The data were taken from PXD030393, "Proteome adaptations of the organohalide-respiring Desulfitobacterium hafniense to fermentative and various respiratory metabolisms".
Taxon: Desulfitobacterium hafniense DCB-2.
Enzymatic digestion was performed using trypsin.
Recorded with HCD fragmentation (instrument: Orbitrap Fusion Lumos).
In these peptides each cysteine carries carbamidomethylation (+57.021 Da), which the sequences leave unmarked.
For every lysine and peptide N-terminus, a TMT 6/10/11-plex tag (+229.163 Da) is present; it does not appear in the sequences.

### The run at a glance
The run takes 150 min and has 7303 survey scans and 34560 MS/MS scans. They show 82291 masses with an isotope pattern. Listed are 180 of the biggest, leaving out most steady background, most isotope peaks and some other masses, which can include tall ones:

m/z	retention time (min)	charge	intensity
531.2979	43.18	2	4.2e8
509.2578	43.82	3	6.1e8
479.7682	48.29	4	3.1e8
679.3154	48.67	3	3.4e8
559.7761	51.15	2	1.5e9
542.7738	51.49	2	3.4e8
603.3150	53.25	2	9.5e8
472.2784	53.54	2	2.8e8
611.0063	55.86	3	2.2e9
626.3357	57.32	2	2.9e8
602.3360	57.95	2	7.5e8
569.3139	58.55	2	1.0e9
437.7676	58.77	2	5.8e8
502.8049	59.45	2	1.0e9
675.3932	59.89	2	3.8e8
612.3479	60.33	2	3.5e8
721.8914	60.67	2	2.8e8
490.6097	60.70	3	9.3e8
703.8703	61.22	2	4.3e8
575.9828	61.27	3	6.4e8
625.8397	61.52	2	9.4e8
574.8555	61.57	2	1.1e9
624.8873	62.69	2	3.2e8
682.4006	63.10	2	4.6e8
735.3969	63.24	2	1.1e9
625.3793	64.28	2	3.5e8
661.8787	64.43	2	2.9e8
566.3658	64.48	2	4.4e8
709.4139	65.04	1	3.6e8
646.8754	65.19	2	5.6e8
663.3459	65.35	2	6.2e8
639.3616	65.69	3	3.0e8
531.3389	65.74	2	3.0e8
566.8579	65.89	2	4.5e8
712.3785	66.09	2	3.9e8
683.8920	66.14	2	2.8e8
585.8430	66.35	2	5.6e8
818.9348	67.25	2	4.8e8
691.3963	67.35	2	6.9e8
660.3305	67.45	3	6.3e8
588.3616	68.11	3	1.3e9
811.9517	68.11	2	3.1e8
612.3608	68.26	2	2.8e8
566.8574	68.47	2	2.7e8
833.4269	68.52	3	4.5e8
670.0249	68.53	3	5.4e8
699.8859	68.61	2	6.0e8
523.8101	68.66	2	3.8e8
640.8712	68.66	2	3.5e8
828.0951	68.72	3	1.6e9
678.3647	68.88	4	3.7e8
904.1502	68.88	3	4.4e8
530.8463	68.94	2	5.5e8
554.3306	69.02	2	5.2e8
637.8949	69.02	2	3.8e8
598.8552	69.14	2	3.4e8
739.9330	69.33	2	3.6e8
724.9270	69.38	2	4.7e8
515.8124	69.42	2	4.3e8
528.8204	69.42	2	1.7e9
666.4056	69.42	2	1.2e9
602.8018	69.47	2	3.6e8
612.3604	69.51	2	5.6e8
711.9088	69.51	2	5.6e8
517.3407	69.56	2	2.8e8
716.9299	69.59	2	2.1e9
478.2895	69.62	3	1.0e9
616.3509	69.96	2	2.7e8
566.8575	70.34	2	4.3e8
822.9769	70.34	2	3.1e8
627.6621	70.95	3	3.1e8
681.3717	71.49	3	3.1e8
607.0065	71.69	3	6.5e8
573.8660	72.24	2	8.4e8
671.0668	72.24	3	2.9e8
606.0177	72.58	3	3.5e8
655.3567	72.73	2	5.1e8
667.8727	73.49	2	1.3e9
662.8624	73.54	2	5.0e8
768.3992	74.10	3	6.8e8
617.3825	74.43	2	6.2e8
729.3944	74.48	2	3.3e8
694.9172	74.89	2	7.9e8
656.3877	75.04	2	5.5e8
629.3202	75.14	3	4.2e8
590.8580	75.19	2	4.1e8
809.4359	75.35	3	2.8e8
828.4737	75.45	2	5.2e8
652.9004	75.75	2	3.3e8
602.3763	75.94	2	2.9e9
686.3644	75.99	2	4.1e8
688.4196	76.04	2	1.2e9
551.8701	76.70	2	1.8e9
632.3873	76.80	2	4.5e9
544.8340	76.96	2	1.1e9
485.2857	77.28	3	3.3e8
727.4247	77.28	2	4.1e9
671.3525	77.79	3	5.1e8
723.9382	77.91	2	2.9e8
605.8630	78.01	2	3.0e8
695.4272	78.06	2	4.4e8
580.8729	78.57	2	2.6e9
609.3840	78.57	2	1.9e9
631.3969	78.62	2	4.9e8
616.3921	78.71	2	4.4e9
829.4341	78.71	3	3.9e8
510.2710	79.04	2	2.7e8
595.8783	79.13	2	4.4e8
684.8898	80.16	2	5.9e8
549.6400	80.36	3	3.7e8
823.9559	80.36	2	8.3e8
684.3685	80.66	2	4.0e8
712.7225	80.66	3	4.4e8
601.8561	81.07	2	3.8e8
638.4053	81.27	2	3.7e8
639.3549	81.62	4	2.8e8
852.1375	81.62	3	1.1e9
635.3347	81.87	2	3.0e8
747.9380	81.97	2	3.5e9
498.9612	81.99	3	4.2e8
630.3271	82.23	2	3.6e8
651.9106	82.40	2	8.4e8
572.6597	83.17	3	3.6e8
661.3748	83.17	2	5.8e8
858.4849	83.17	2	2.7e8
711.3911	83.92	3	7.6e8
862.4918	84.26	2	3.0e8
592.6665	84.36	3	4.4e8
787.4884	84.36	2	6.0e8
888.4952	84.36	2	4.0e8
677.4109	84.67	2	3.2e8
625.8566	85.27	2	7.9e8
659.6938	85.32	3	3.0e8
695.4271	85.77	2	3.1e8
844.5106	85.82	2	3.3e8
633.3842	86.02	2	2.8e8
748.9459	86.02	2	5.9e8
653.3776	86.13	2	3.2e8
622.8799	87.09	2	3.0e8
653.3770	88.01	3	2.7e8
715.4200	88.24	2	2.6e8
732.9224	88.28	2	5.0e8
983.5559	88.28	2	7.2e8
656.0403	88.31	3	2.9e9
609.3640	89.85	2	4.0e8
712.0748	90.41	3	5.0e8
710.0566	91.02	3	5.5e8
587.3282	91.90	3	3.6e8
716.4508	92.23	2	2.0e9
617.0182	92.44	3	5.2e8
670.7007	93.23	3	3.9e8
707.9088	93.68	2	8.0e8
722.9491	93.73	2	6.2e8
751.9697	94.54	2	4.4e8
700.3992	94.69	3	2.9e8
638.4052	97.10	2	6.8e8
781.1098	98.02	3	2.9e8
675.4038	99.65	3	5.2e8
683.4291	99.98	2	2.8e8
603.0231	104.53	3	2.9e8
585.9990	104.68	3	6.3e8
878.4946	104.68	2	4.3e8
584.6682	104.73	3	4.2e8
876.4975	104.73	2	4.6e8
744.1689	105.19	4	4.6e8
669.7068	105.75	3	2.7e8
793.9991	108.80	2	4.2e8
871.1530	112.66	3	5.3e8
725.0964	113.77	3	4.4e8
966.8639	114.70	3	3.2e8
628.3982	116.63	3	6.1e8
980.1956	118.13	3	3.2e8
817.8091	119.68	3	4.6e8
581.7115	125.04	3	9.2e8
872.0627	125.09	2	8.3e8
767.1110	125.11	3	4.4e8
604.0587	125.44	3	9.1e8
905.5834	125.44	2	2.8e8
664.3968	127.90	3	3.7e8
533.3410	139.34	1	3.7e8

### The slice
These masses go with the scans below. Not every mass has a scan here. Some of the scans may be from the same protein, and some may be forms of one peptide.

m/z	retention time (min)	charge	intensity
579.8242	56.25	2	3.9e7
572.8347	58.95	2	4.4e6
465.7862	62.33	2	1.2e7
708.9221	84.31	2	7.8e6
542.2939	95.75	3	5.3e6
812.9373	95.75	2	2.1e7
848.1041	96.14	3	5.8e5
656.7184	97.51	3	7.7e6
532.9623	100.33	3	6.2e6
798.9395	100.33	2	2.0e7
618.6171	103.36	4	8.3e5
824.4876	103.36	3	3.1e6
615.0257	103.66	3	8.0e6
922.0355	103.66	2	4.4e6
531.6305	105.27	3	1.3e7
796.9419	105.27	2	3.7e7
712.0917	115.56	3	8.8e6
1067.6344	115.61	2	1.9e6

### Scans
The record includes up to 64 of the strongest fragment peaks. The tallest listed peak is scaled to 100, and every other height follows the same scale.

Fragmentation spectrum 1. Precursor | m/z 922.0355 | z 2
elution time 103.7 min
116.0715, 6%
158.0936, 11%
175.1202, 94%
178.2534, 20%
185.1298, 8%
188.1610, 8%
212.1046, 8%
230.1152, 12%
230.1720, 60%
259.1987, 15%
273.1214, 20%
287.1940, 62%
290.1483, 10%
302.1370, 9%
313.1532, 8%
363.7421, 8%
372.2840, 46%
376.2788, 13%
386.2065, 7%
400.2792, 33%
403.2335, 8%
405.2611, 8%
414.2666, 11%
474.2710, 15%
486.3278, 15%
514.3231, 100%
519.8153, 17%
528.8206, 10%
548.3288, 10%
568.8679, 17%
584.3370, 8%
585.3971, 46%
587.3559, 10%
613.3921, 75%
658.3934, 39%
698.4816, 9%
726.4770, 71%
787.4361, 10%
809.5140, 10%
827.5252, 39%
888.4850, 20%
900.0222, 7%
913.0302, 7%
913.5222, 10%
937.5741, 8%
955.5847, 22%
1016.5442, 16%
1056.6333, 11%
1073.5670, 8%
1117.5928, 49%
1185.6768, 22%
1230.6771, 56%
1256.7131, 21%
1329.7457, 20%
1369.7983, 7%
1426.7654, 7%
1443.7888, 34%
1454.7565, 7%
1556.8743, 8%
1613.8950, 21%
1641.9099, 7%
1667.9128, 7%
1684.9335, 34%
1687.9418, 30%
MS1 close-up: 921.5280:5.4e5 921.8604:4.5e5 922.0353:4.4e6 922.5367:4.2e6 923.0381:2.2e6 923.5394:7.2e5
Peak annotations:
m/z 175.1202: y1+ +R
m/z 290.1483: y2+ +D
m/z 403.2335: y3+ +I
m/z 474.2710: y4+ +A
m/z 587.3559: y5+ +L
m/z 658.3934: y6+ +A
m/z 787.4361: y7+ +E
m/z 888.4850: y8+ +T
m/z 1016.5442: y9+ +Q
m/z 1117.5928: y10+ +T
m/z 1230.6771: y11+ +L
m/z 1329.7457: y12+ +V
m/z 1443.7888: y13+ +N
m/z 1556.8743: y14+ +I
m/z 287.1940: b1+ +G
m/z 400.2792: b2+ +I
m/z 514.3231: b3+ +N
m/z 613.3921: b4+ +V
m/z 726.4770: b5+ +L
m/z 827.5252: b6+ +T
m/z 955.5847: b7+ +Q
m/z 1056.6333: b8+ +T
m/z 1185.6768: b9+ +E
m/z 1256.7131: b10+ +A
m/z 1369.7983: b11+ +L
m/z 158.0936: y1-NH3+
m/z 273.1214: y2-NH3+
m/z 386.2065: y3-NH3+
m/z 1426.7654: y13-NH3+
m/z 809.5140: b6-H2O+
m/z 937.5741: b7-H2O+
m/z 259.1987: a1+
m/z 372.2840: a2+
m/z 486.3278: a3+
m/z 585.3971: a4+
m/z 698.4816: a5+
m/z 913.0302: prec-H2O++
m/z 913.5222: prec-NH3++
m/z 185.1298: AL internal
m/z 212.1046: TQ-H2O internal
m/z 230.1152: TQ internal
m/z 302.1370: TEA internal
m/z 230.1720: whole tag
ID: GINVLTQTEALAIDR, probability 99%
Source protein: FAD-dependent pyridine nucleotide-disulphide oxidoreductase (Dhaf_0250, B8G0P9)

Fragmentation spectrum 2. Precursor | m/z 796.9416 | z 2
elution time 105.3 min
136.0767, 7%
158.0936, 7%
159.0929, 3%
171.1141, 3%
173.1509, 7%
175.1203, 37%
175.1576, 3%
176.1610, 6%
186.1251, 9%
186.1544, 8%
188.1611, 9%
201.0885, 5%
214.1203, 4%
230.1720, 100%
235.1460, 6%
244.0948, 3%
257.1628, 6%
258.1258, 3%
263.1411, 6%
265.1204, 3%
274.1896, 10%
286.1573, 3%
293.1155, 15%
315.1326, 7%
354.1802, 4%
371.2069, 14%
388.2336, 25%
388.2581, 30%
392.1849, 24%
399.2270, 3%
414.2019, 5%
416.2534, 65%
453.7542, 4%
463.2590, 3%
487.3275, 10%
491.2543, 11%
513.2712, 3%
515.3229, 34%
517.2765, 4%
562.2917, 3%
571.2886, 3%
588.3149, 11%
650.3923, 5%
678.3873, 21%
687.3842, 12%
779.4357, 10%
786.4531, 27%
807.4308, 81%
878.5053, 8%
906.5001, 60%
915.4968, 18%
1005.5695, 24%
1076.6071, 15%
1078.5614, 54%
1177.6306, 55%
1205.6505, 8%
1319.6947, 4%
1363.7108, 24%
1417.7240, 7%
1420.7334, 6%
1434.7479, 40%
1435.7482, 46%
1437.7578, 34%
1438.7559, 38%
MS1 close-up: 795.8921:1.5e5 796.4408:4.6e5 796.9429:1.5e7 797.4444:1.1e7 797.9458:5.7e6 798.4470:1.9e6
Peak annotations:
m/z 175.1203: y1+ +R
m/z 274.1896: y2+ +V
m/z 388.2336: y3+ +N
m/z 517.2765: y4+ +E
m/z 588.3149: y5+ +A
m/z 687.3842: y6+ +V
m/z 786.4531: y7+ +V
m/z 915.4968: y8+ +E
m/z 1078.5614: y9+ +Y
m/z 1177.6306: y10+ +V
m/z 416.2534: b1+ +W
m/z 515.3229: b2+ +V
m/z 678.3873: b3+ +Y
m/z 807.4308: b4+ +E
m/z 906.5001: b5+ +V
m/z 1005.5695: b6+ +V
m/z 1076.6071: b7+ +A
m/z 1205.6505: b8+ +E
m/z 1319.6947: b9+ +N
m/z 158.0936: y1-NH3+
m/z 257.1628: y2-NH3+
m/z 371.2069: y3-NH3+
m/z 571.2886: y5-NH3+
m/z 388.2581: a1+
m/z 487.3275: a2+
m/z 650.3923: a3+
m/z 779.4357: a4+
m/z 878.5053: a5+
m/z 171.1141: VA internal
m/z 186.1251: NV-CO internal
m/z 201.0885: AE internal
m/z 214.1203: NV internal
m/z 235.1460: VY-CO internal
m/z 244.0948: EN internal
m/z 263.1411: VY internal
m/z 265.1204: YE-CO internal
m/z 293.1155: YE internal
m/z 315.1326: AEN internal
m/z 392.1849: VYE internal
m/z 399.2270: EVVA internal
m/z 414.2019: VAEN internal
m/z 491.2543: VYEV internal
m/z 136.0767: immonium Y
m/z 159.0929: immonium W
m/z 230.1720: whole tag
ID: WVYEVVAENVR, probability 99%
Source protein: Single-stranded DNA-binding protein (Dhaf_4935, B8G0J3)

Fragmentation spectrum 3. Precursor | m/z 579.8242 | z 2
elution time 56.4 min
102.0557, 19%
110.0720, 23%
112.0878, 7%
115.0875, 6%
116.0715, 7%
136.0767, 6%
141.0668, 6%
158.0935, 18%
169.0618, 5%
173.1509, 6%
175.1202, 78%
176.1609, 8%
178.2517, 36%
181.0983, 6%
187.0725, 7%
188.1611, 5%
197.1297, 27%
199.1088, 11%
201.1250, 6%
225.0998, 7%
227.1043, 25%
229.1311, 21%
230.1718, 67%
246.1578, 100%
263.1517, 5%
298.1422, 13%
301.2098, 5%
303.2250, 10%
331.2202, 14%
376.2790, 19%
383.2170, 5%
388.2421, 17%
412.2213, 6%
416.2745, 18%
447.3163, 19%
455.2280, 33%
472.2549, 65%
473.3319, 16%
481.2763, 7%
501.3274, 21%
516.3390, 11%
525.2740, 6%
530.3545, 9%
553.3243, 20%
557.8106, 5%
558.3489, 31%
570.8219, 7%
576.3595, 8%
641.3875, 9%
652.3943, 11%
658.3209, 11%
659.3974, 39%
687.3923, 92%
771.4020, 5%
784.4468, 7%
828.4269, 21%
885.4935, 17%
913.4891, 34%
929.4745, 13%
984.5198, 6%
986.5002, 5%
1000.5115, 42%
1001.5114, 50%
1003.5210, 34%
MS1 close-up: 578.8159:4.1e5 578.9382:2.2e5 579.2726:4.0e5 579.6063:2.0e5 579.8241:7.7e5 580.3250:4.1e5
Peak annotations:
m/z 175.1202: y1+ +R
m/z 246.1578: y2+ +A
m/z 472.2549: y4+ +PE
m/z 658.3209: y6+ +GE
m/z 771.4020: y7+ +L
m/z 828.4269: y8+ +G
m/z 331.2202: b1+ +T
m/z 388.2421: b2+ +G
m/z 501.3274: b3+ +L
m/z 558.3489: b4+ +G
m/z 687.3923: b5+ +E
m/z 784.4468: b6+ +P
m/z 913.4891: b7+ +E
m/z 984.5198: b8+ +A
m/z 158.0935: y1-NH3+
m/z 229.1311: y2-NH3+
m/z 455.2280: y4-NH3+
m/z 303.2250: a1+
m/z 473.3319: a3+
m/z 530.3545: a4+
m/z 659.3974: a5+
m/z 885.4935: a7+
m/z 570.8219: prec-H2O++
m/z 169.0618: GE-H2O internal
m/z 187.0725: GE internal
m/z 199.1088: EP-CO internal
m/z 227.1043: EP internal
m/z 298.1422: PEA internal
m/z 102.0557: immonium E
m/z 112.0878: immonium R-NH3
m/z 230.1718: whole tag
ID: TGLGEPEAR, probability 99%
Source protein: FAD-dependent pyridine nucleotide-disulphide oxidoreductase (Dhaf_0250, B8G0P9)

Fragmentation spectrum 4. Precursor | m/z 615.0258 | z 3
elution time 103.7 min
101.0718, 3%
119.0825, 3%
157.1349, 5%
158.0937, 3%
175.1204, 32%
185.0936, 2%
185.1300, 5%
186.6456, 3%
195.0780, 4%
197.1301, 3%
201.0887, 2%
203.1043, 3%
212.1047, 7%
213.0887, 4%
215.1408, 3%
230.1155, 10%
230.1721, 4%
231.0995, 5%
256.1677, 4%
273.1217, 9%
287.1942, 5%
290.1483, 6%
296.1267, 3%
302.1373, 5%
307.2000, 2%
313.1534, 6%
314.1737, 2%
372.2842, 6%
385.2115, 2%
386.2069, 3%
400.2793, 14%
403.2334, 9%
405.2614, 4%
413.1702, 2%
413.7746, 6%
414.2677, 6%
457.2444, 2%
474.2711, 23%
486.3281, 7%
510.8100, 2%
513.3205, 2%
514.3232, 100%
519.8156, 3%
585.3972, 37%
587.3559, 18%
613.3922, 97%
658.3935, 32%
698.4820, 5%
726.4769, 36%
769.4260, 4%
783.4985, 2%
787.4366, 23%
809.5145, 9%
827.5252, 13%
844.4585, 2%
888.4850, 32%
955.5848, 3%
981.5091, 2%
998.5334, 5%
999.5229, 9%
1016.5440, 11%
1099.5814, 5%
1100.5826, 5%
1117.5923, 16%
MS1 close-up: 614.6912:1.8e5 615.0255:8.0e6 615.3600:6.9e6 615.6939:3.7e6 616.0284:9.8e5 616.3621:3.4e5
Same neutral mass as scan 1, in a different charge state and at about the same time. Recurring here: that scan's y3+, y4+, y5+, y6+, y7+, y8+, y9+ and y10+.
Peak annotations:
m/z 175.1204: y1+ +R
m/z 290.1483: y2+ +D
m/z 403.2334: y3+ +I
m/z 474.2711: y4+ +A
m/z 587.3559: y5+ +L
m/z 658.3935: y6+ +A
m/z 787.4366: y7+ +E
m/z 888.4850: y8+ +T
m/z 1016.5440: y9+ +Q
m/z 1117.5923: y10+ +T
m/z 287.1942: b1+ +G
m/z 400.2793: b2+ +I
m/z 514.3232: b3+ +N
m/z 613.3922: b4+ +V
m/z 726.4769: b5+ +L
m/z 827.5252: b6+ +T
m/z 955.5848: b7+ +Q
m/z 158.0937: y1-NH3+
m/z 273.1217: y2-NH3+
m/z 386.2069: y3-NH3+
m/z 457.2444: y4-NH3+
m/z 769.4260: y7-H2O+
m/z 998.5334: y9-H2O+
m/z 999.5229: y9-NH3+
m/z 1099.5814: y10-H2O+
m/z 809.5145: b6-H2O+
m/z 372.2842: a2+
m/z 486.3281: a3+
m/z 585.3972: a4+
m/z 698.4820: a5+
m/z 157.1349: AL-CO internal
m/z 185.1300: AL internal
m/z 197.1301: LT-H2O internal
m/z 201.0887: EA internal
m/z 203.1043: TE-CO internal
m/z 212.1047: TQ-H2O internal
m/z 213.0887: TE-H2O internal
m/z 215.1408: LT internal
m/z 230.1155: TQ internal
m/z 231.0995: TE internal
m/z 256.1677: ALA internal
m/z 302.1373: TEA internal
m/z 314.1737: EAL internal
m/z 385.2115: EALA internal
m/z 101.0718: immonium Q
m/z 230.1721: whole tag
m/z 1100.5826: y10-H2O+ isotope
ID: GINVLTQTEALAIDR, probability 99%
Source protein: FAD-dependent pyridine nucleotide-disulphide oxidoreductase (Dhaf_0250, B8G0P9)

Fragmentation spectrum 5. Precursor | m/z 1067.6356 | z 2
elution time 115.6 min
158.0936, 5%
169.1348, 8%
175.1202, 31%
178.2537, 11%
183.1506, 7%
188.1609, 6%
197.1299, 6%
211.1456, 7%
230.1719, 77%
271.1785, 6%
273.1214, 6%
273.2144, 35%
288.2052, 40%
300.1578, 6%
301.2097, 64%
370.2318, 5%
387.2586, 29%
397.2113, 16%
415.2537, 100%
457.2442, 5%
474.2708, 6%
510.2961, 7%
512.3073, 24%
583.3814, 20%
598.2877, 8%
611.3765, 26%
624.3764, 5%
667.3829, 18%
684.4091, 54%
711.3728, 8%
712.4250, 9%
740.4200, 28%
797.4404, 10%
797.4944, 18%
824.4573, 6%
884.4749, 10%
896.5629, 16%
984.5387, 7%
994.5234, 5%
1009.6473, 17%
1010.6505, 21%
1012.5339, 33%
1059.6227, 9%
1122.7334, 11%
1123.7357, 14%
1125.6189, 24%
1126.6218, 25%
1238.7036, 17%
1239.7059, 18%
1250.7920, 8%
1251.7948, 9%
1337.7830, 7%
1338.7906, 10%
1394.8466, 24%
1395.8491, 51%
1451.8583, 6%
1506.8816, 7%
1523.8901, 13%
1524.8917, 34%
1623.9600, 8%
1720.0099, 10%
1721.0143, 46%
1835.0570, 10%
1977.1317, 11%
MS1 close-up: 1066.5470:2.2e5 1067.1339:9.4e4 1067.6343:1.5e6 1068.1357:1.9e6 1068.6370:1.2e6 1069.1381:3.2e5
Peak annotations:
m/z 175.1202: y1+ +R
m/z 288.2052: y2+ +L
m/z 474.2708: y4+ +GE
m/z 684.4091: y6+ +PL
m/z 797.4944: y7+ +I
m/z 896.5629: y8+ +V
m/z 1009.6473: y9+ +I
m/z 1122.7334: y10+ +I
m/z 1250.7920: y11+ +Q
m/z 1394.8466: y13+ +GS
m/z 1523.8901: y14+ +E
m/z 1720.0099: y16+ +PV
m/z 301.2097: b1+ +A
m/z 415.2537: b2+ +N
m/z 512.3073: b3+ +P
m/z 611.3765: b4+ +V
m/z 740.4200: b5+ +E
m/z 797.4404: b6+ +G
m/z 884.4749: b7+ +S
m/z 1012.5339: b8+ +Q
m/z 1125.6189: b9+ +I
m/z 1238.7036: b10+ +I
m/z 1337.7830: b11+ +V
m/z 158.0936: y1-NH3+
m/z 271.1785: y2-NH3+
m/z 457.2442: y4-NH3+
m/z 667.3829: y6-NH3+
m/z 994.5234: b8-H2O+
m/z 273.2144: a1+
m/z 387.2586: a2+
m/z 583.3814: a4+
m/z 712.4250: a5+
m/z 984.5387: a8+
m/z 169.1348: PV-CO internal
m/z 183.1506: IP-CO internal
m/z 197.1299: PV internal
m/z 211.1456: IP internal
m/z 273.1214: GSQ internal
m/z 300.1578: LGE internal
m/z 397.2113: PLGE internal
m/z 510.2961: PLGEL internal
m/z 598.2877: PVEGSQ internal
m/z 230.1719: whole tag
m/z 1010.6505: y9+ isotope
m/z 1123.7357: y10+ isotope
m/z 1126.6218: b9+ isotope
m/z 1239.7059: b10+ isotope
m/z 1251.7948: y11+ isotope
m/z 1338.7906: b11+ isotope
ID: ANPVEGSQIIVIPLGELR, probability 99%
Source protein: FAD-dependent pyridine nucleotide-disulphide oxidoreductase (Dhaf_0250, B8G0P9)

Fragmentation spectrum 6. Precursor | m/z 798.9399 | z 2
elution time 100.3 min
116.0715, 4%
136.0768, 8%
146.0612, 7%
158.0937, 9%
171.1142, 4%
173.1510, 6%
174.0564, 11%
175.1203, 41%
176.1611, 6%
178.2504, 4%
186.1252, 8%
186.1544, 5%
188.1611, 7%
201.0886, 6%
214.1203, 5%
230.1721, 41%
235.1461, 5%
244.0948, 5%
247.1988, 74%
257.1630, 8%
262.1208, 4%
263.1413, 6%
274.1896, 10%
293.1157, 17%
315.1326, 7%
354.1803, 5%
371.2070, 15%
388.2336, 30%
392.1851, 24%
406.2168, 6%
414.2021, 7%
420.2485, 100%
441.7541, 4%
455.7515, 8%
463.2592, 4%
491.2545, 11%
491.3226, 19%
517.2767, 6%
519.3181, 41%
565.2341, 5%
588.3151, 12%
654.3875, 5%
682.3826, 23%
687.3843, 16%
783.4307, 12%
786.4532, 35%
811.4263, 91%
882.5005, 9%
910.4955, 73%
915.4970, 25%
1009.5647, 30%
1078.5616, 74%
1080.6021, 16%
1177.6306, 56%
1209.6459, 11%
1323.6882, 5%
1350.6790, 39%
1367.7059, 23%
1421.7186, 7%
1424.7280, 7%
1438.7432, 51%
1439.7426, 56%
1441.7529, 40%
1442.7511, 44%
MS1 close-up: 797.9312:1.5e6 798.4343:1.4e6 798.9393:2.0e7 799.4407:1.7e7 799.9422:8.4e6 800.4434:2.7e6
Compared with scan 2, this peptide measures about 4.00 Da heavier. Shared peaks include scan 2's y3+, y4+, y5+, y6+, y7+, y8+, y9+ and y10+. Shifted by that mass: scan 2's b1+ to 420.2485, b2+ to 519.3181, b3+ to 682.3826, b4+ to 811.4263, b5+ to 910.4955.
Peak annotations:
m/z 175.1203: y1+ +R
m/z 274.1896: y2+ +V
m/z 388.2336: y3+ +N
m/z 517.2767: y4+ +E
m/z 588.3151: y5+ +A
m/z 687.3843: y6+ +V
m/z 786.4532: y7+ +V
m/z 915.4970: y8+ +E
m/z 1078.5616: y9+ +Y
m/z 1177.6306: y10+ +V
m/z 420.2485: b1+ +W(kyn)
m/z 519.3181: b2+ +V
m/z 682.3826: b3+ +Y
m/z 811.4263: b4+ +E
m/z 910.4955: b5+ +V
m/z 1009.5647: b6+ +V
m/z 1080.6021: b7+ +A
m/z 1209.6459: b8+ +E
m/z 1323.6882: b9+ +N
m/z 158.0937: y1-NH3+
m/z 257.1630: y2-NH3+
m/z 371.2070: y3-NH3+
m/z 491.3226: a2+
m/z 654.3875: a3+
m/z 783.4307: a4+
m/z 882.5005: a5+
m/z 171.1142: VA internal
m/z 186.1252: NV-CO internal
m/z 201.0886: AE internal
m/z 214.1203: NV internal
m/z 235.1461: VY-CO internal
m/z 244.0948: EN internal
m/z 263.1413: VY internal
m/z 293.1157: YE internal
m/z 315.1326: AEN internal
m/z 392.1851: VYE internal
m/z 414.2021: VAEN internal
m/z 491.2545: VYEV internal
m/z 136.0768: immonium Y
m/z 230.1721: whole tag
ID: W(kyn)VYEVVAENVR, probability 90%
Source protein: Single-stranded DNA-binding protein (Dhaf_4935, B8G0J3)

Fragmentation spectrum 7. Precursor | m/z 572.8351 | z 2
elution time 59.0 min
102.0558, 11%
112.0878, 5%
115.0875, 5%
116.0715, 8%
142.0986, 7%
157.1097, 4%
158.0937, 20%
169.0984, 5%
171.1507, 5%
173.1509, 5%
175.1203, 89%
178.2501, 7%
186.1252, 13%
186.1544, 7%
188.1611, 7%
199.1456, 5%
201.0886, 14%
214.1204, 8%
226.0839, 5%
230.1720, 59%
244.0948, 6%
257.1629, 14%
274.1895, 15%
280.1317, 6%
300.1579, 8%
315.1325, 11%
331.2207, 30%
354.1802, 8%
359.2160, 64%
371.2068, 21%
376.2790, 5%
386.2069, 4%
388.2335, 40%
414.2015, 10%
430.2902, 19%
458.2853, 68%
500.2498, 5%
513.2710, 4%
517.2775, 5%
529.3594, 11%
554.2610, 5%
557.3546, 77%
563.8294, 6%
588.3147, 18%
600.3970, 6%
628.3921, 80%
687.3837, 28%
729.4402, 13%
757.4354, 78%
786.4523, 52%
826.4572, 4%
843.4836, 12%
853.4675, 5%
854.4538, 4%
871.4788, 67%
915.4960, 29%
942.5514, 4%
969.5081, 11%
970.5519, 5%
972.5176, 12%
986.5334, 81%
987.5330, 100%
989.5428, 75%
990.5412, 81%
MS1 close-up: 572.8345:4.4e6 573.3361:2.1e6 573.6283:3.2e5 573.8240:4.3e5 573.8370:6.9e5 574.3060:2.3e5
Against scan 2, the neutral mass is about 448.21 Da lighter. The peaks in common include that scan's y1+, y2+, y3+, y4+, y5+, y6+ and y7+. Shifted by that mass: that scan's b4+ to 359.2160 (b1+ here), b5+ to 458.2853 (b2+ here), b6+ to 557.3546 (b3+ here), b7+ to 628.3921 (b4+ here), b8+ to 757.4354 (b5+ here).
Peak annotations:
m/z 175.1203: y1+ +R
m/z 274.1895: y2+ +V
m/z 388.2335: y3+ +N
m/z 517.2775: y4+ +E
m/z 588.3147: y5+ +A
m/z 687.3837: y6+ +V
m/z 786.4523: y7+ +V
m/z 359.2160: b1+ +E
m/z 458.2853: b2+ +V
m/z 557.3546: b3+ +V
m/z 628.3921: b4+ +A
m/z 757.4354: b5+ +E
m/z 871.4788: b6+ +N
m/z 970.5519: b7+ +V
m/z 157.1097: y1-H2O+
m/z 158.0937: y1-NH3+
m/z 257.1629: y2-NH3+
m/z 371.2068: y3-NH3+
m/z 500.2498: y4-NH3+
m/z 853.4675: b6-H2O+
m/z 854.4538: b6-NH3+
m/z 331.2207: a1+
m/z 430.2902: a2+
m/z 529.3594: a3+
m/z 600.3970: a4+
m/z 729.4402: a5+
m/z 843.4836: a6+
m/z 942.5514: a7+
m/z 563.8294: prec-H2O++
m/z 171.1507: VV-CO internal
m/z 186.1252: NV-CO internal
m/z 199.1456: VV internal
m/z 201.0886: AE internal
m/z 214.1204: NV internal
m/z 226.0839: EN-H2O internal
m/z 244.0948: EN internal
m/z 300.1579: VAE internal
m/z 315.1325: AEN internal
m/z 414.2015: VAEN internal
m/z 102.0558: immonium E
m/z 112.0878: immonium R-NH3
m/z 230.1720: whole tag
ID: EVVAENVR, probability 99%
Source protein: Single-stranded DNA-binding protein (Dhaf_4935, B8G0J3)

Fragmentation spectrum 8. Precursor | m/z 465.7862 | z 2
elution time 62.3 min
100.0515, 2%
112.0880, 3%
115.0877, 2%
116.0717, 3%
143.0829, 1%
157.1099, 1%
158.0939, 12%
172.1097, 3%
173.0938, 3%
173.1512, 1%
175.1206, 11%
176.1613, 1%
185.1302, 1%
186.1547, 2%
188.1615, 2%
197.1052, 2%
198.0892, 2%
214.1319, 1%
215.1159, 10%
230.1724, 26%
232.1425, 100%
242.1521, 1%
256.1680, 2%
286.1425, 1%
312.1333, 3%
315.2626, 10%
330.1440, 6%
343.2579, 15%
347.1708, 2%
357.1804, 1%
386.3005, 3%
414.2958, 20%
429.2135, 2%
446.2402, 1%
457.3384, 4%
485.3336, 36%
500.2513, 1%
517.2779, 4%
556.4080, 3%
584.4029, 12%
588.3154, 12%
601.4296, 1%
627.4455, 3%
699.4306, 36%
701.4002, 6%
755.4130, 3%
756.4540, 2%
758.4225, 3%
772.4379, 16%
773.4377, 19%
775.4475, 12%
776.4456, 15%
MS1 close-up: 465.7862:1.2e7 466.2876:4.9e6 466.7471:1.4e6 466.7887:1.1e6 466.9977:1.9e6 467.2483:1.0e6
Peak annotations:
m/z 175.1206: y1+ +R
m/z 232.1425: y2+ +G
m/z 347.1708: y3+ +D
m/z 446.2402: y4+ +V
m/z 517.2779: y5+ +A
m/z 588.3154: y6+ +A
m/z 343.2579: b1+ +L
m/z 414.2958: b2+ +A
m/z 485.3336: b3+ +A
m/z 584.4029: b4+ +V
m/z 699.4306: b5+ +D
m/z 756.4540: b6+ +G
m/z 157.1099: y1-H2O+
m/z 158.0939: y1-NH3+
m/z 214.1319: y2-H2O+
m/z 215.1159: y2-NH3+
m/z 330.1440: y3-NH3+
m/z 429.2135: y4-NH3+
m/z 500.2513: y5-NH3+
m/z 315.2626: a1+
m/z 386.3005: a2+
m/z 457.3384: a3+
m/z 556.4080: a4+
m/z 115.0877: AA-CO internal
m/z 143.0829: AA internal
m/z 242.1521: AAV internal
m/z 286.1425: AVD internal
m/z 357.1804: AAVD internal
m/z 112.0880: immonium R-NH3
m/z 230.1724: whole tag
ID: LAAVDGR, probability 99%
Source protein: Single-stranded DNA-binding protein (Dhaf_4935, B8G0J3)

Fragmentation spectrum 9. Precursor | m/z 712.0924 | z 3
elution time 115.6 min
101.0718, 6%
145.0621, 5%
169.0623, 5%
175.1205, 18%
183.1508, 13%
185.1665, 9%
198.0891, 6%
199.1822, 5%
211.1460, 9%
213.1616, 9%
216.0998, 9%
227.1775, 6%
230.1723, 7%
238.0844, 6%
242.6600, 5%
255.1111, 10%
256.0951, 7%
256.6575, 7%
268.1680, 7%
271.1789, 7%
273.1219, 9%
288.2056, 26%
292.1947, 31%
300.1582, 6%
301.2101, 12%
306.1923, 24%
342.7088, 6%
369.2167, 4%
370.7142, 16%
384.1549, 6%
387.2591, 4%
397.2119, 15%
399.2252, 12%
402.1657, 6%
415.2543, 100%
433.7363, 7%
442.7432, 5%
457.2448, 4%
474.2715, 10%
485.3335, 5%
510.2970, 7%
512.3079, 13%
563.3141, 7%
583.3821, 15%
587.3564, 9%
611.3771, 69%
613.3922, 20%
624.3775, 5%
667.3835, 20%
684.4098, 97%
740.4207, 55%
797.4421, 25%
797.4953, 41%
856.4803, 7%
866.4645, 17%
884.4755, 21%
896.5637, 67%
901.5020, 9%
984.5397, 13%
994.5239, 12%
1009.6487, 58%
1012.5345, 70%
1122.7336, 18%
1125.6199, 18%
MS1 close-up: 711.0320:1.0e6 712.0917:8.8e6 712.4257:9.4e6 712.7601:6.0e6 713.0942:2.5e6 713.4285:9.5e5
The same neutral mass as scan 5, in a different charge state and at about the same time. Recurring here: that scan's y1+, y2+, y4+, y6+, y7+, y8+, y9+ and y10+.
Peak annotations:
m/z 175.1205: y1+ +R
m/z 288.2056: y2+ +L
m/z 474.2715: y4+ +GE
m/z 587.3564: y5+ +L
m/z 684.4098: y6+ +P
m/z 342.7088: y6++
m/z 797.4953: y7+ +I
m/z 896.5637: y8+ +V
m/z 1009.6487: y9+ +I
m/z 1122.7336: y10+ +I
m/z 301.2101: b1+ +A
m/z 415.2543: b2+ +N
m/z 512.3079: b3+ +P
m/z 611.3771: b4+ +V
m/z 740.4207: b5+ +E
m/z 797.4421: b6+ +G
m/z 884.4755: b7+ +S
m/z 1012.5345: b8+ +Q
m/z 1125.6199: b9+ +I
m/z 271.1789: y2-NH3+
m/z 457.2448: y4-NH3+
m/z 667.3835: y6-NH3+
m/z 866.4645: b7-H2O+
m/z 994.5239: b8-H2O+
m/z 387.2591: a2+
m/z 583.3821: a4+
m/z 856.4803: a7+
m/z 984.5397: a8+
m/z 145.0621: GS internal
m/z 183.1508: IP-CO internal
m/z 185.1665: IV-CO internal
m/z 198.0891: SQ-H2O internal
m/z 199.1822: II-CO internal
m/z 211.1460: IP internal
m/z 213.1616: IV internal
m/z 216.0998: SQ internal
m/z 227.1775: II internal
m/z 255.1111: GSQ-H2O internal
m/z 268.1680: PLG internal
m/z 273.1219: GSQ internal
m/z 300.1582: LGE internal
m/z 397.2119: PLGE internal
m/z 402.1657: EGSQ internal
m/z 510.2970: PLGEL internal
m/z 101.0718: immonium Q
m/z 230.1723: whole tag
ID: ANPVEGSQIIVIPLGELR, probability 99%
Source protein: FAD-dependent pyridine nucleotide-disulphide oxidoreductase (Dhaf_0250, B8G0P9)

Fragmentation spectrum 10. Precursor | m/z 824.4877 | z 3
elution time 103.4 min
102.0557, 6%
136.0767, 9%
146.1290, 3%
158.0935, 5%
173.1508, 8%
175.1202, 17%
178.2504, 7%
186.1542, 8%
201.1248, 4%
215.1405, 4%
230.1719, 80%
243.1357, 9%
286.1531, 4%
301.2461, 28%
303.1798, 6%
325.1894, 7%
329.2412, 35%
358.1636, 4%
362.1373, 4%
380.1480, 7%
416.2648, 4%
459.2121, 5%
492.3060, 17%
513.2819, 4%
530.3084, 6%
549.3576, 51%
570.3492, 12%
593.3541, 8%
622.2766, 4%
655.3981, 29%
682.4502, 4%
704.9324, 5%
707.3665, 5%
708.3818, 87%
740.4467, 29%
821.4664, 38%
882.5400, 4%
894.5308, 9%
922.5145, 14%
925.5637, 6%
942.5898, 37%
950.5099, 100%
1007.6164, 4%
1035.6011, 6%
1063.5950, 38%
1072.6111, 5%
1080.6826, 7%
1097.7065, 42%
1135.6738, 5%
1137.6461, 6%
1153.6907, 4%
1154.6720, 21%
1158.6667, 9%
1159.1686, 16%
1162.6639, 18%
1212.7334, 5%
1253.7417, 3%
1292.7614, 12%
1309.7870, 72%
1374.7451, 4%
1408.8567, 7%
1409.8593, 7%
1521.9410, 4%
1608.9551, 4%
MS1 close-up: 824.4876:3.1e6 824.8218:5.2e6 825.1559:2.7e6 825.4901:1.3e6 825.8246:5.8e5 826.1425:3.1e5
Peak annotations:
m/z 175.1202: y1+ +R
m/z 303.1798: y3+ +GA
m/z 416.2648: y4+ +I
m/z 530.3084: y5+ +N
m/z 740.4467: y7+ +PI
m/z 1097.7065: y8+ +K
m/z 549.3576: y8++
m/z 1212.7334: y9+ +D
m/z 1309.7870: y10+ +P
m/z 655.3981: y10++
m/z 1408.8567: y11+ +V
m/z 704.9324: y11++
m/z 1521.9410: y12+ +L
m/z 882.5400: y14++ +LE
m/z 329.2412: b1+ +V
m/z 492.3060: b2+ +Y
m/z 593.3541: b3+ +T
m/z 708.3818: b4+ +D
m/z 821.4664: b5+ +L
m/z 950.5099: b6+ +E
m/z 1063.5950: b7+ +L
m/z 1162.6639: b8+ +V
m/z 1374.7451: b10+ +PD
m/z 158.0935: y1-NH3+
m/z 286.1531: y3-NH3+
m/z 513.2819: y5-NH3+
m/z 1080.6826: y8-NH3+
m/z 1292.7614: y10-NH3+
m/z 301.2461: a1+
m/z 922.5145: a6+
m/z 1035.6011: a7+
m/z 215.1405: LE-CO internal
m/z 243.1357: LE internal
m/z 325.1894: PIN internal
m/z 358.1636: DLE internal
m/z 362.1373: YTD-H2O internal
m/z 380.1480: YTD internal
m/z 459.2121: TDLE internal
m/z 570.3492: PDK internal
m/z 682.4502: KPIN internal
m/z 894.5308: PDKPIN internal
m/z 102.0557: immonium E
m/z 136.0767: immonium Y
m/z 230.1719: whole tag
m/z 1409.8593: y11+ isotope
ID: VYTDLELVPDKPINIGAR, probability 99%
Source protein: Reductive dehalogenase (Dhaf_0696, B8FVX4)

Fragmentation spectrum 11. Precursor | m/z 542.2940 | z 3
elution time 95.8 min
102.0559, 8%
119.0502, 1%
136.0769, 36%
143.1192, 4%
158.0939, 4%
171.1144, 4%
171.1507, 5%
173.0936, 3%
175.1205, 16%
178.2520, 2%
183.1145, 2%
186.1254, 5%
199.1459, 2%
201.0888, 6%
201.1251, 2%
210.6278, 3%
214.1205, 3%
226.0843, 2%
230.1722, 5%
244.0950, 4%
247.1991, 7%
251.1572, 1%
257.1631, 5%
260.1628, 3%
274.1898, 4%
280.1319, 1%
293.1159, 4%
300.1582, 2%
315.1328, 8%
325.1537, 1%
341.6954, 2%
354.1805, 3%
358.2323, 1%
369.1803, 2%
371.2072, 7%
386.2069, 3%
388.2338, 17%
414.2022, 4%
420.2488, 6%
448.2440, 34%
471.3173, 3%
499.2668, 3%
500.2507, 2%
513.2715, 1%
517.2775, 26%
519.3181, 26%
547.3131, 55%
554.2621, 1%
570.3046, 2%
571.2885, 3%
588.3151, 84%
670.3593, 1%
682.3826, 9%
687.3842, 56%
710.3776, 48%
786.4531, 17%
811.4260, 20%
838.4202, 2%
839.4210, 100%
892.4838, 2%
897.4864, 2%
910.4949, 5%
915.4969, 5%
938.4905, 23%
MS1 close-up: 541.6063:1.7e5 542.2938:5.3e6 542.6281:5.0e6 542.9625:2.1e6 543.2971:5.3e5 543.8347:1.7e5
Against scan 2, the neutral mass is about 31.99 Da heavier. Recurring here: that scan's y1+, y2+, y3+, y4+, y5+, y6+, y7+ and y8+. Shifted by that mass: that scan's b1+ to 448.2440, b2+ to 547.3131, b3+ to 710.3776, b4+ to 839.4210, b5+ to 938.4905.
Peak annotations:
m/z 175.1205: y1+ +R
m/z 274.1898: y2+ +V
m/z 388.2338: y3+ +N
m/z 517.2775: y4+ +E
m/z 588.3151: y5+ +A
m/z 687.3842: y6+ +V
m/z 786.4531: y7+ +V
m/z 915.4969: y8+ +E
m/z 448.2440: b1+ +W(diox)
m/z 547.3131: b2+ +V
m/z 710.3776: b3+ +Y
m/z 839.4210: b4+ +E
m/z 938.4905: b5+ +V
m/z 158.0939: y1-NH3+
m/z 257.1631: y2-NH3+
m/z 371.2072: y3-NH3+
m/z 499.2668: y4-H2O+
m/z 500.2507: y4-NH3+
m/z 570.3046: y5-H2O+
m/z 571.2885: y5-NH3+
m/z 670.3593: y6-NH3+
m/z 897.4864: y8-H2O+
m/z 420.2488: a1+
m/z 519.3181: a2+
m/z 682.3826: a3+
m/z 811.4260: a4+
m/z 910.4949: a5+
m/z 143.1192: VA-CO internal
m/z 171.1144: VA internal
m/z 171.1507: VV-CO internal
m/z 173.0936: AE-CO internal
m/z 186.1254: NV-CO internal
m/z 199.1459: VV internal
m/z 201.0888: AE internal
m/z 214.1205: NV internal
m/z 226.0843: EN-H2O internal
m/z 244.0950: EN internal
m/z 293.1159: YE internal
m/z 300.1582: VAE internal
m/z 315.1328: AEN internal
m/z 414.2022: VAEN internal
m/z 102.0559: immonium E
m/z 136.0769: immonium Y
m/z 230.1722: whole tag
ID: W(diox)VYEVVAENVR, probability 90%
Source protein: Single-stranded DNA-binding protein (Dhaf_4935, B8G0J3)

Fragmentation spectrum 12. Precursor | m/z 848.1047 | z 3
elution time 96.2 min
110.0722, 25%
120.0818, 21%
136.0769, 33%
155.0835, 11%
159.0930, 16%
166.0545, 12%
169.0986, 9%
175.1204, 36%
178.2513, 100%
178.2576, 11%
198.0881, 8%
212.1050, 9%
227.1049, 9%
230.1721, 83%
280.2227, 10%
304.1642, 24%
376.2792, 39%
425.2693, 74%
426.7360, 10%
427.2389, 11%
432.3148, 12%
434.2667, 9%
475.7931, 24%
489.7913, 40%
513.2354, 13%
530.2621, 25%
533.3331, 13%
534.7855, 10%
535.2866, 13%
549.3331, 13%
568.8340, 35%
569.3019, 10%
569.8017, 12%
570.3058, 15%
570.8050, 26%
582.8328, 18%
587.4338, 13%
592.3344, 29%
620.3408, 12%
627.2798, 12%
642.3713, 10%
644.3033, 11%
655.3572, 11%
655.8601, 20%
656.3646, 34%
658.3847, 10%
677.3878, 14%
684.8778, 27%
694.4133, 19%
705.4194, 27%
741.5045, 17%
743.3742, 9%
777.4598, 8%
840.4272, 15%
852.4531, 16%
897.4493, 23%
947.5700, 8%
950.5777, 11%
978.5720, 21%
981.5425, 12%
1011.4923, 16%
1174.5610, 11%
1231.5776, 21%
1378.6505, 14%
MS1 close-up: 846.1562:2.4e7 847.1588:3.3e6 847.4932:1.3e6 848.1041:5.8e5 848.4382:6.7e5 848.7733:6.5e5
Peak annotations:
m/z 175.1204: y1+ +R
m/z 304.1642: y2+ +E
m/z 530.2621: y4+ +PE
m/z 644.3033: y5+ +N
m/z 743.3742: y6+ +V
m/z 840.4272: y7+ +P
m/z 897.4493: y8+ +G
m/z 1011.4923: y9+ +N
m/z 1174.5610: y10+ +Y
m/z 1231.5776: y11+ +G
m/z 1378.6505: y12+ +F
m/z 587.4338: b1+ +K
m/z 425.2693: b3++ +FD
m/z 978.5720: b4+ +E
m/z 489.7913: b4++
m/z 582.8328: b5++ +W
m/z 656.3646: b6++ +F
m/z 684.8778: b7++ +G
m/z 513.2354: y4-NH3+
m/z 627.2798: y5-NH3+
m/z 950.5777: a4+
m/z 155.0835: GP internal
m/z 212.1050: NP internal
m/z 227.1049: PE internal
m/z 120.0818: immonium F
m/z 136.0769: immonium Y
m/z 159.0930: immonium W
m/z 230.1721: whole tag
ID: KFDEWFGYNGPVNPEER, probability 99%
Source protein: Reductive dehalogenase (Dhaf_0696, B8FVX4)

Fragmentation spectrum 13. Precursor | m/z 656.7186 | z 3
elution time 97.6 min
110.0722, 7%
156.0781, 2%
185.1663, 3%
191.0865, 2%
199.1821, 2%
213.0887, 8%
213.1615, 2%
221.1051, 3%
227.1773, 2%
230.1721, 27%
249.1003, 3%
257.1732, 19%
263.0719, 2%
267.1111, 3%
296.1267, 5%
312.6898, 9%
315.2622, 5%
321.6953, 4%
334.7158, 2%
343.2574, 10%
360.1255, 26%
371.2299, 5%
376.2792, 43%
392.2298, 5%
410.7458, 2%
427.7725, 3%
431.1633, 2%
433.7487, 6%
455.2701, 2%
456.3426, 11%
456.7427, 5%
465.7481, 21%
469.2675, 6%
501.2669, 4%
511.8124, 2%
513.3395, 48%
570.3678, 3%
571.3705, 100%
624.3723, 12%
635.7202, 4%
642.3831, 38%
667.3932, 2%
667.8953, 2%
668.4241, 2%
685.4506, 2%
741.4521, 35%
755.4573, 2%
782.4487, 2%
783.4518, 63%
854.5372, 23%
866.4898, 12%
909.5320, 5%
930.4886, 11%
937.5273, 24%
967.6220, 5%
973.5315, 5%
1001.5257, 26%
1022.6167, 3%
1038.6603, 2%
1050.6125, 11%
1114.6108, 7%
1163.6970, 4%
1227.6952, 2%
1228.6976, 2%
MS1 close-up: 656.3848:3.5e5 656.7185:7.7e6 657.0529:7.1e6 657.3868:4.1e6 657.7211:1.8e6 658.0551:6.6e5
Peak annotations:
m/z 376.2792: y1+ +K
m/z 513.3395: y2+ +H
m/z 257.1732: y2++
m/z 642.3831: y3+ +E
m/z 321.6953: y3++
m/z 741.4521: y4+ +V
m/z 371.2299: y4++
m/z 854.5372: y5+ +L
m/z 427.7725: y5++
m/z 967.6220: y6+ +L
m/z 1038.6603: y7+ +A
m/z 343.2574: b1+ +L
m/z 456.3426: b2+ +L
m/z 571.3705: b3+ +D
m/z 668.4241: b4+ +P
m/z 783.4518: b5+ +D
m/z 930.4886: b6+ +M(ox)
m/z 1001.5257: b7+ +A
m/z 1114.6108: b8+ +L
m/z 1227.6952: b9+ +L
m/z 624.3723: y3-H2O+
m/z 312.6898: y3-H2O++
m/z 866.4898: b6-CH4SO+
m/z 937.5273: b7-CH4SO+
m/z 1050.6125: b8-CH4SO+
m/z 1163.6970: b9-CH4SO+
m/z 315.2622: a1+
m/z 755.4573: a5+
m/z 973.5315: a7+
m/z 185.1663: LV-CO internal
m/z 199.1821: LL-CO internal
m/z 213.0887: DP internal
m/z 213.1615: LV internal
m/z 227.1773: LL internal
m/z 249.1003: EH-H2O internal
m/z 263.0719: DM(ox) internal
m/z 267.1111: EH internal
m/z 360.1255: PDM(ox) internal
m/z 431.1633: PDM(ox)A internal
m/z 110.0722: immonium H
m/z 230.1721: whole tag
m/z 1228.6976: b9+ isotope
ID: LLDPDM(ox)ALLVEHK, probability 99%
Source protein: FAD-dependent pyridine nucleotide-disulphide oxidoreductase (Dhaf_0250, B8G0P9)

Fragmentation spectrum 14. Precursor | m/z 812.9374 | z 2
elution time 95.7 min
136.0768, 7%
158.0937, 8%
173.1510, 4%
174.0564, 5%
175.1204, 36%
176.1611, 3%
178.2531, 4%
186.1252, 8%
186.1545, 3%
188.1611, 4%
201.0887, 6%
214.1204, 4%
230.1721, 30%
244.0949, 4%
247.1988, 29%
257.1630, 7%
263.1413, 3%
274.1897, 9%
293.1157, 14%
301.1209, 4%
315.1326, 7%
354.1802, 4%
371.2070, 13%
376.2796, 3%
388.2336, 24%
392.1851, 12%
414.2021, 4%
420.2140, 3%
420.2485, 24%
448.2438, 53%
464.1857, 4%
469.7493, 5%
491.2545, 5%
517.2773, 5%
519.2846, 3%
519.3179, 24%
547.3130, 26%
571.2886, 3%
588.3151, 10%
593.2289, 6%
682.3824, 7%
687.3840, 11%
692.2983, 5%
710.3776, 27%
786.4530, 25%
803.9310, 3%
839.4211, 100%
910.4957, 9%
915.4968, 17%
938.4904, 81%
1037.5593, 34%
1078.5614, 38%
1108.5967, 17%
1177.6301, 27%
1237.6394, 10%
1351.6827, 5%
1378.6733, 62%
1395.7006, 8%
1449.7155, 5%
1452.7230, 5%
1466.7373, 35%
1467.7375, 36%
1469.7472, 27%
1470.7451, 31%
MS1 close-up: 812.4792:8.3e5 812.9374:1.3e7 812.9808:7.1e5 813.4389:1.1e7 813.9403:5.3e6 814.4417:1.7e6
Same neutral mass as scan 11, in a different charge state and at about the same time. Recurring here: that scan's y1+, y2+, y3+, y4+, y5+, y6+, y7+ and y8+.
Peak annotations:
m/z 175.1204: y1+ +R
m/z 274.1897: y2+ +V
m/z 388.2336: y3+ +N
m/z 517.2773: y4+ +E
m/z 588.3151: y5+ +A
m/z 687.3840: y6+ +V
m/z 786.4530: y7+ +V
m/z 915.4968: y8+ +E
m/z 1078.5614: y9+ +Y
m/z 1177.6301: y10+ +V
m/z 448.2438: b1+ +W(diox)
m/z 547.3130: b2+ +V
m/z 710.3776: b3+ +Y
m/z 839.4211: b4+ +E
m/z 938.4904: b5+ +V
m/z 1037.5593: b6+ +V
m/z 1108.5967: b7+ +A
m/z 1237.6394: b8+ +E
m/z 1351.6827: b9+ +N
m/z 158.0937: y1-NH3+
m/z 257.1630: y2-NH3+
m/z 371.2070: y3-NH3+
m/z 571.2886: y5-NH3+
m/z 420.2485: a1+
m/z 519.3179: a2+
m/z 682.3824: a3+
m/z 910.4957: a5+
m/z 803.9310: prec-H2O++
m/z 186.1252: NV-CO internal
m/z 201.0887: AE internal
m/z 214.1204: NV internal
m/z 244.0949: EN internal
m/z 263.1413: VY internal
m/z 293.1157: YE internal
m/z 315.1326: AEN internal
m/z 392.1851: VYE internal
m/z 414.2021: VAEN internal
m/z 491.2545: VYEV internal
m/z 136.0768: immonium Y
m/z 230.1721: whole tag
ID: W(diox)VYEVVAENVR, probability 90%
Source protein: Single-stranded DNA-binding protein (Dhaf_4935, B8G0J3)

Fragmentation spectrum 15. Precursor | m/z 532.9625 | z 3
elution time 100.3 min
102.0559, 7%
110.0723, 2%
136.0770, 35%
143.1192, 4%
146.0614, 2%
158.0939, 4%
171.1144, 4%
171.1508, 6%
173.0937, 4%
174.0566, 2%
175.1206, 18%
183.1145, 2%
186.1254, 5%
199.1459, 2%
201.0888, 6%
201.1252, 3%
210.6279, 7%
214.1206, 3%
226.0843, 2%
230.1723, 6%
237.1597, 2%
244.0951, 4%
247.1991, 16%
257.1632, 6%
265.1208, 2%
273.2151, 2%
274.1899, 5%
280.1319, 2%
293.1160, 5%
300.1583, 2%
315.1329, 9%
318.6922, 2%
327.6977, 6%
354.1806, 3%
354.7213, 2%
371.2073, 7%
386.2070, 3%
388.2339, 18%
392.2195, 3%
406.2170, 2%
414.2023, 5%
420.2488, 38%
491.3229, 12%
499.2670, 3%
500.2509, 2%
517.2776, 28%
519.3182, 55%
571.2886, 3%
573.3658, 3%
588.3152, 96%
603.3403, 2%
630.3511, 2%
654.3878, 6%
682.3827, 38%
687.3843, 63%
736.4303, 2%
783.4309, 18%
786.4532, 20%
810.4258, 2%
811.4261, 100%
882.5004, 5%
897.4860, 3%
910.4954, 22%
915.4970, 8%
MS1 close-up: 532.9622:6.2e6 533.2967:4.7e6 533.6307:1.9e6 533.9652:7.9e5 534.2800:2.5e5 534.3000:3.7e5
The same neutral mass as scan 6, in a different charge state and at about the same time. Shared peaks include scan 6's y1+, y2+, y3+, y4+, y5+, y6+, y7+ and y8+.
Peak annotations:
m/z 175.1206: y1+ +R
m/z 274.1899: y2+ +V
m/z 388.2339: y3+ +N
m/z 517.2776: y4+ +E
m/z 588.3152: y5+ +A
m/z 687.3843: y6+ +V
m/z 786.4532: y7+ +V
m/z 915.4970: y8+ +E
m/z 420.2488: b1+ +W(kyn)
m/z 519.3182: b2+ +V
m/z 682.3827: b3+ +Y
m/z 811.4261: b4+ +E
m/z 910.4954: b5+ +V
m/z 158.0939: y1-NH3+
m/z 257.1632: y2-NH3+
m/z 371.2073: y3-NH3+
m/z 499.2670: y4-H2O+
m/z 500.2509: y4-NH3+
m/z 571.2886: y5-NH3+
m/z 897.4860: y8-H2O+
m/z 491.3229: a2+
m/z 654.3878: a3+
m/z 783.4309: a4+
m/z 882.5004: a5+
m/z 143.1192: VA-CO internal
m/z 171.1144: VA internal
m/z 171.1508: VV-CO internal
m/z 173.0937: AE-CO internal
m/z 186.1254: NV-CO internal
m/z 199.1459: VV internal
m/z 201.0888: AE internal
m/z 214.1206: NV internal
m/z 226.0843: EN-H2O internal
m/z 244.0951: EN internal
m/z 265.1208: YE-CO internal
m/z 293.1160: YE internal
m/z 300.1583: VAE internal
m/z 315.1329: AEN internal
m/z 414.2023: VAEN internal
m/z 102.0559: immonium E
m/z 136.0770: immonium Y
m/z 230.1723: whole tag
ID: W(kyn)VYEVVAENVR, probability 90%
Source protein: Single-stranded DNA-binding protein (Dhaf_4935, B8G0J3)

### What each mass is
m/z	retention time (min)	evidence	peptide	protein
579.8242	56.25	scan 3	TGLGEPEAR	FAD-dependent pyridine nucleotide-disulphide oxidoreductase (B8G0P9)
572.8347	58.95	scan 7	EVVAENVR	Single-stranded DNA-binding protein (B8G0J3)
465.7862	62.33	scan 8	LAAVDGR	Single-stranded DNA-binding protein (B8G0J3)
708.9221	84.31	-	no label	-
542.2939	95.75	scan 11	W(diox)VYEVVAENVR	Single-stranded DNA-binding protein (B8G0J3)
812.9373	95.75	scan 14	W(diox)VYEVVAENVR	Single-stranded DNA-binding protein (B8G0J3)
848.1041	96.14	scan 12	KFDEWFGYNGPVNPEER	Reductive dehalogenase (B8FVX4)
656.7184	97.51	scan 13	LLDPDM(ox)ALLVEHK	FAD-dependent pyridine nucleotide-disulphide oxidoreductase (B8G0P9)
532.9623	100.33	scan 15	W(kyn)VYEVVAENVR	Single-stranded DNA-binding protein (B8G0J3)
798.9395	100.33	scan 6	W(kyn)VYEVVAENVR	Single-stranded DNA-binding protein (B8G0J3)
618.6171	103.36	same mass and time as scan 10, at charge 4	VYTDLELVPDKPINIGAR	Reductive dehalogenase (B8FVX4)
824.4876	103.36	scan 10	VYTDLELVPDKPINIGAR	Reductive dehalogenase (B8FVX4)
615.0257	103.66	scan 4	GINVLTQTEALAIDR	FAD-dependent pyridine nucleotide-disulphide oxidoreductase (B8G0P9)
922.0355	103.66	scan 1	GINVLTQTEALAIDR	FAD-dependent pyridine nucleotide-disulphide oxidoreductase (B8G0P9)
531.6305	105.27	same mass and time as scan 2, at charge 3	WVYEVVAENVR	Single-stranded DNA-binding protein (B8G0J3)
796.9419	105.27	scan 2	WVYEVVAENVR	Single-stranded DNA-binding protein (B8G0J3)
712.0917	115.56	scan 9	ANPVEGSQIIVIPLGELR	FAD-dependent pyridine nucleotide-disulphide oxidoreductase (B8G0P9)
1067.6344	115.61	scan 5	ANPVEGSQIIVIPLGELR	FAD-dependent pyridine nucleotide-disulphide oxidoreductase (B8G0P9)

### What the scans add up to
- Scans 1, 3, 4, 5, 9 and 13: 4 peptides of FAD-dependent pyridine nucleotide-disulphide oxidoreductase (Dhaf_0250, B8G0P9). These scans cover residues 77-91, 195-207, 349-357 and 491-508 of its 564 residues.
- Scans 2, 6, 7, 8, 11, 14 and 15: 3 peptides of Single-stranded DNA-binding protein (Dhaf_4935, B8G0J3). These scans cover residues 70-76 and 91-101 of its 137 residues.
- Scans 10 and 12: 2 peptides of Reductive dehalogenase (Dhaf_0696, B8FVX4). These scans cover residues 400-417 and 513-529 of its 550 residues.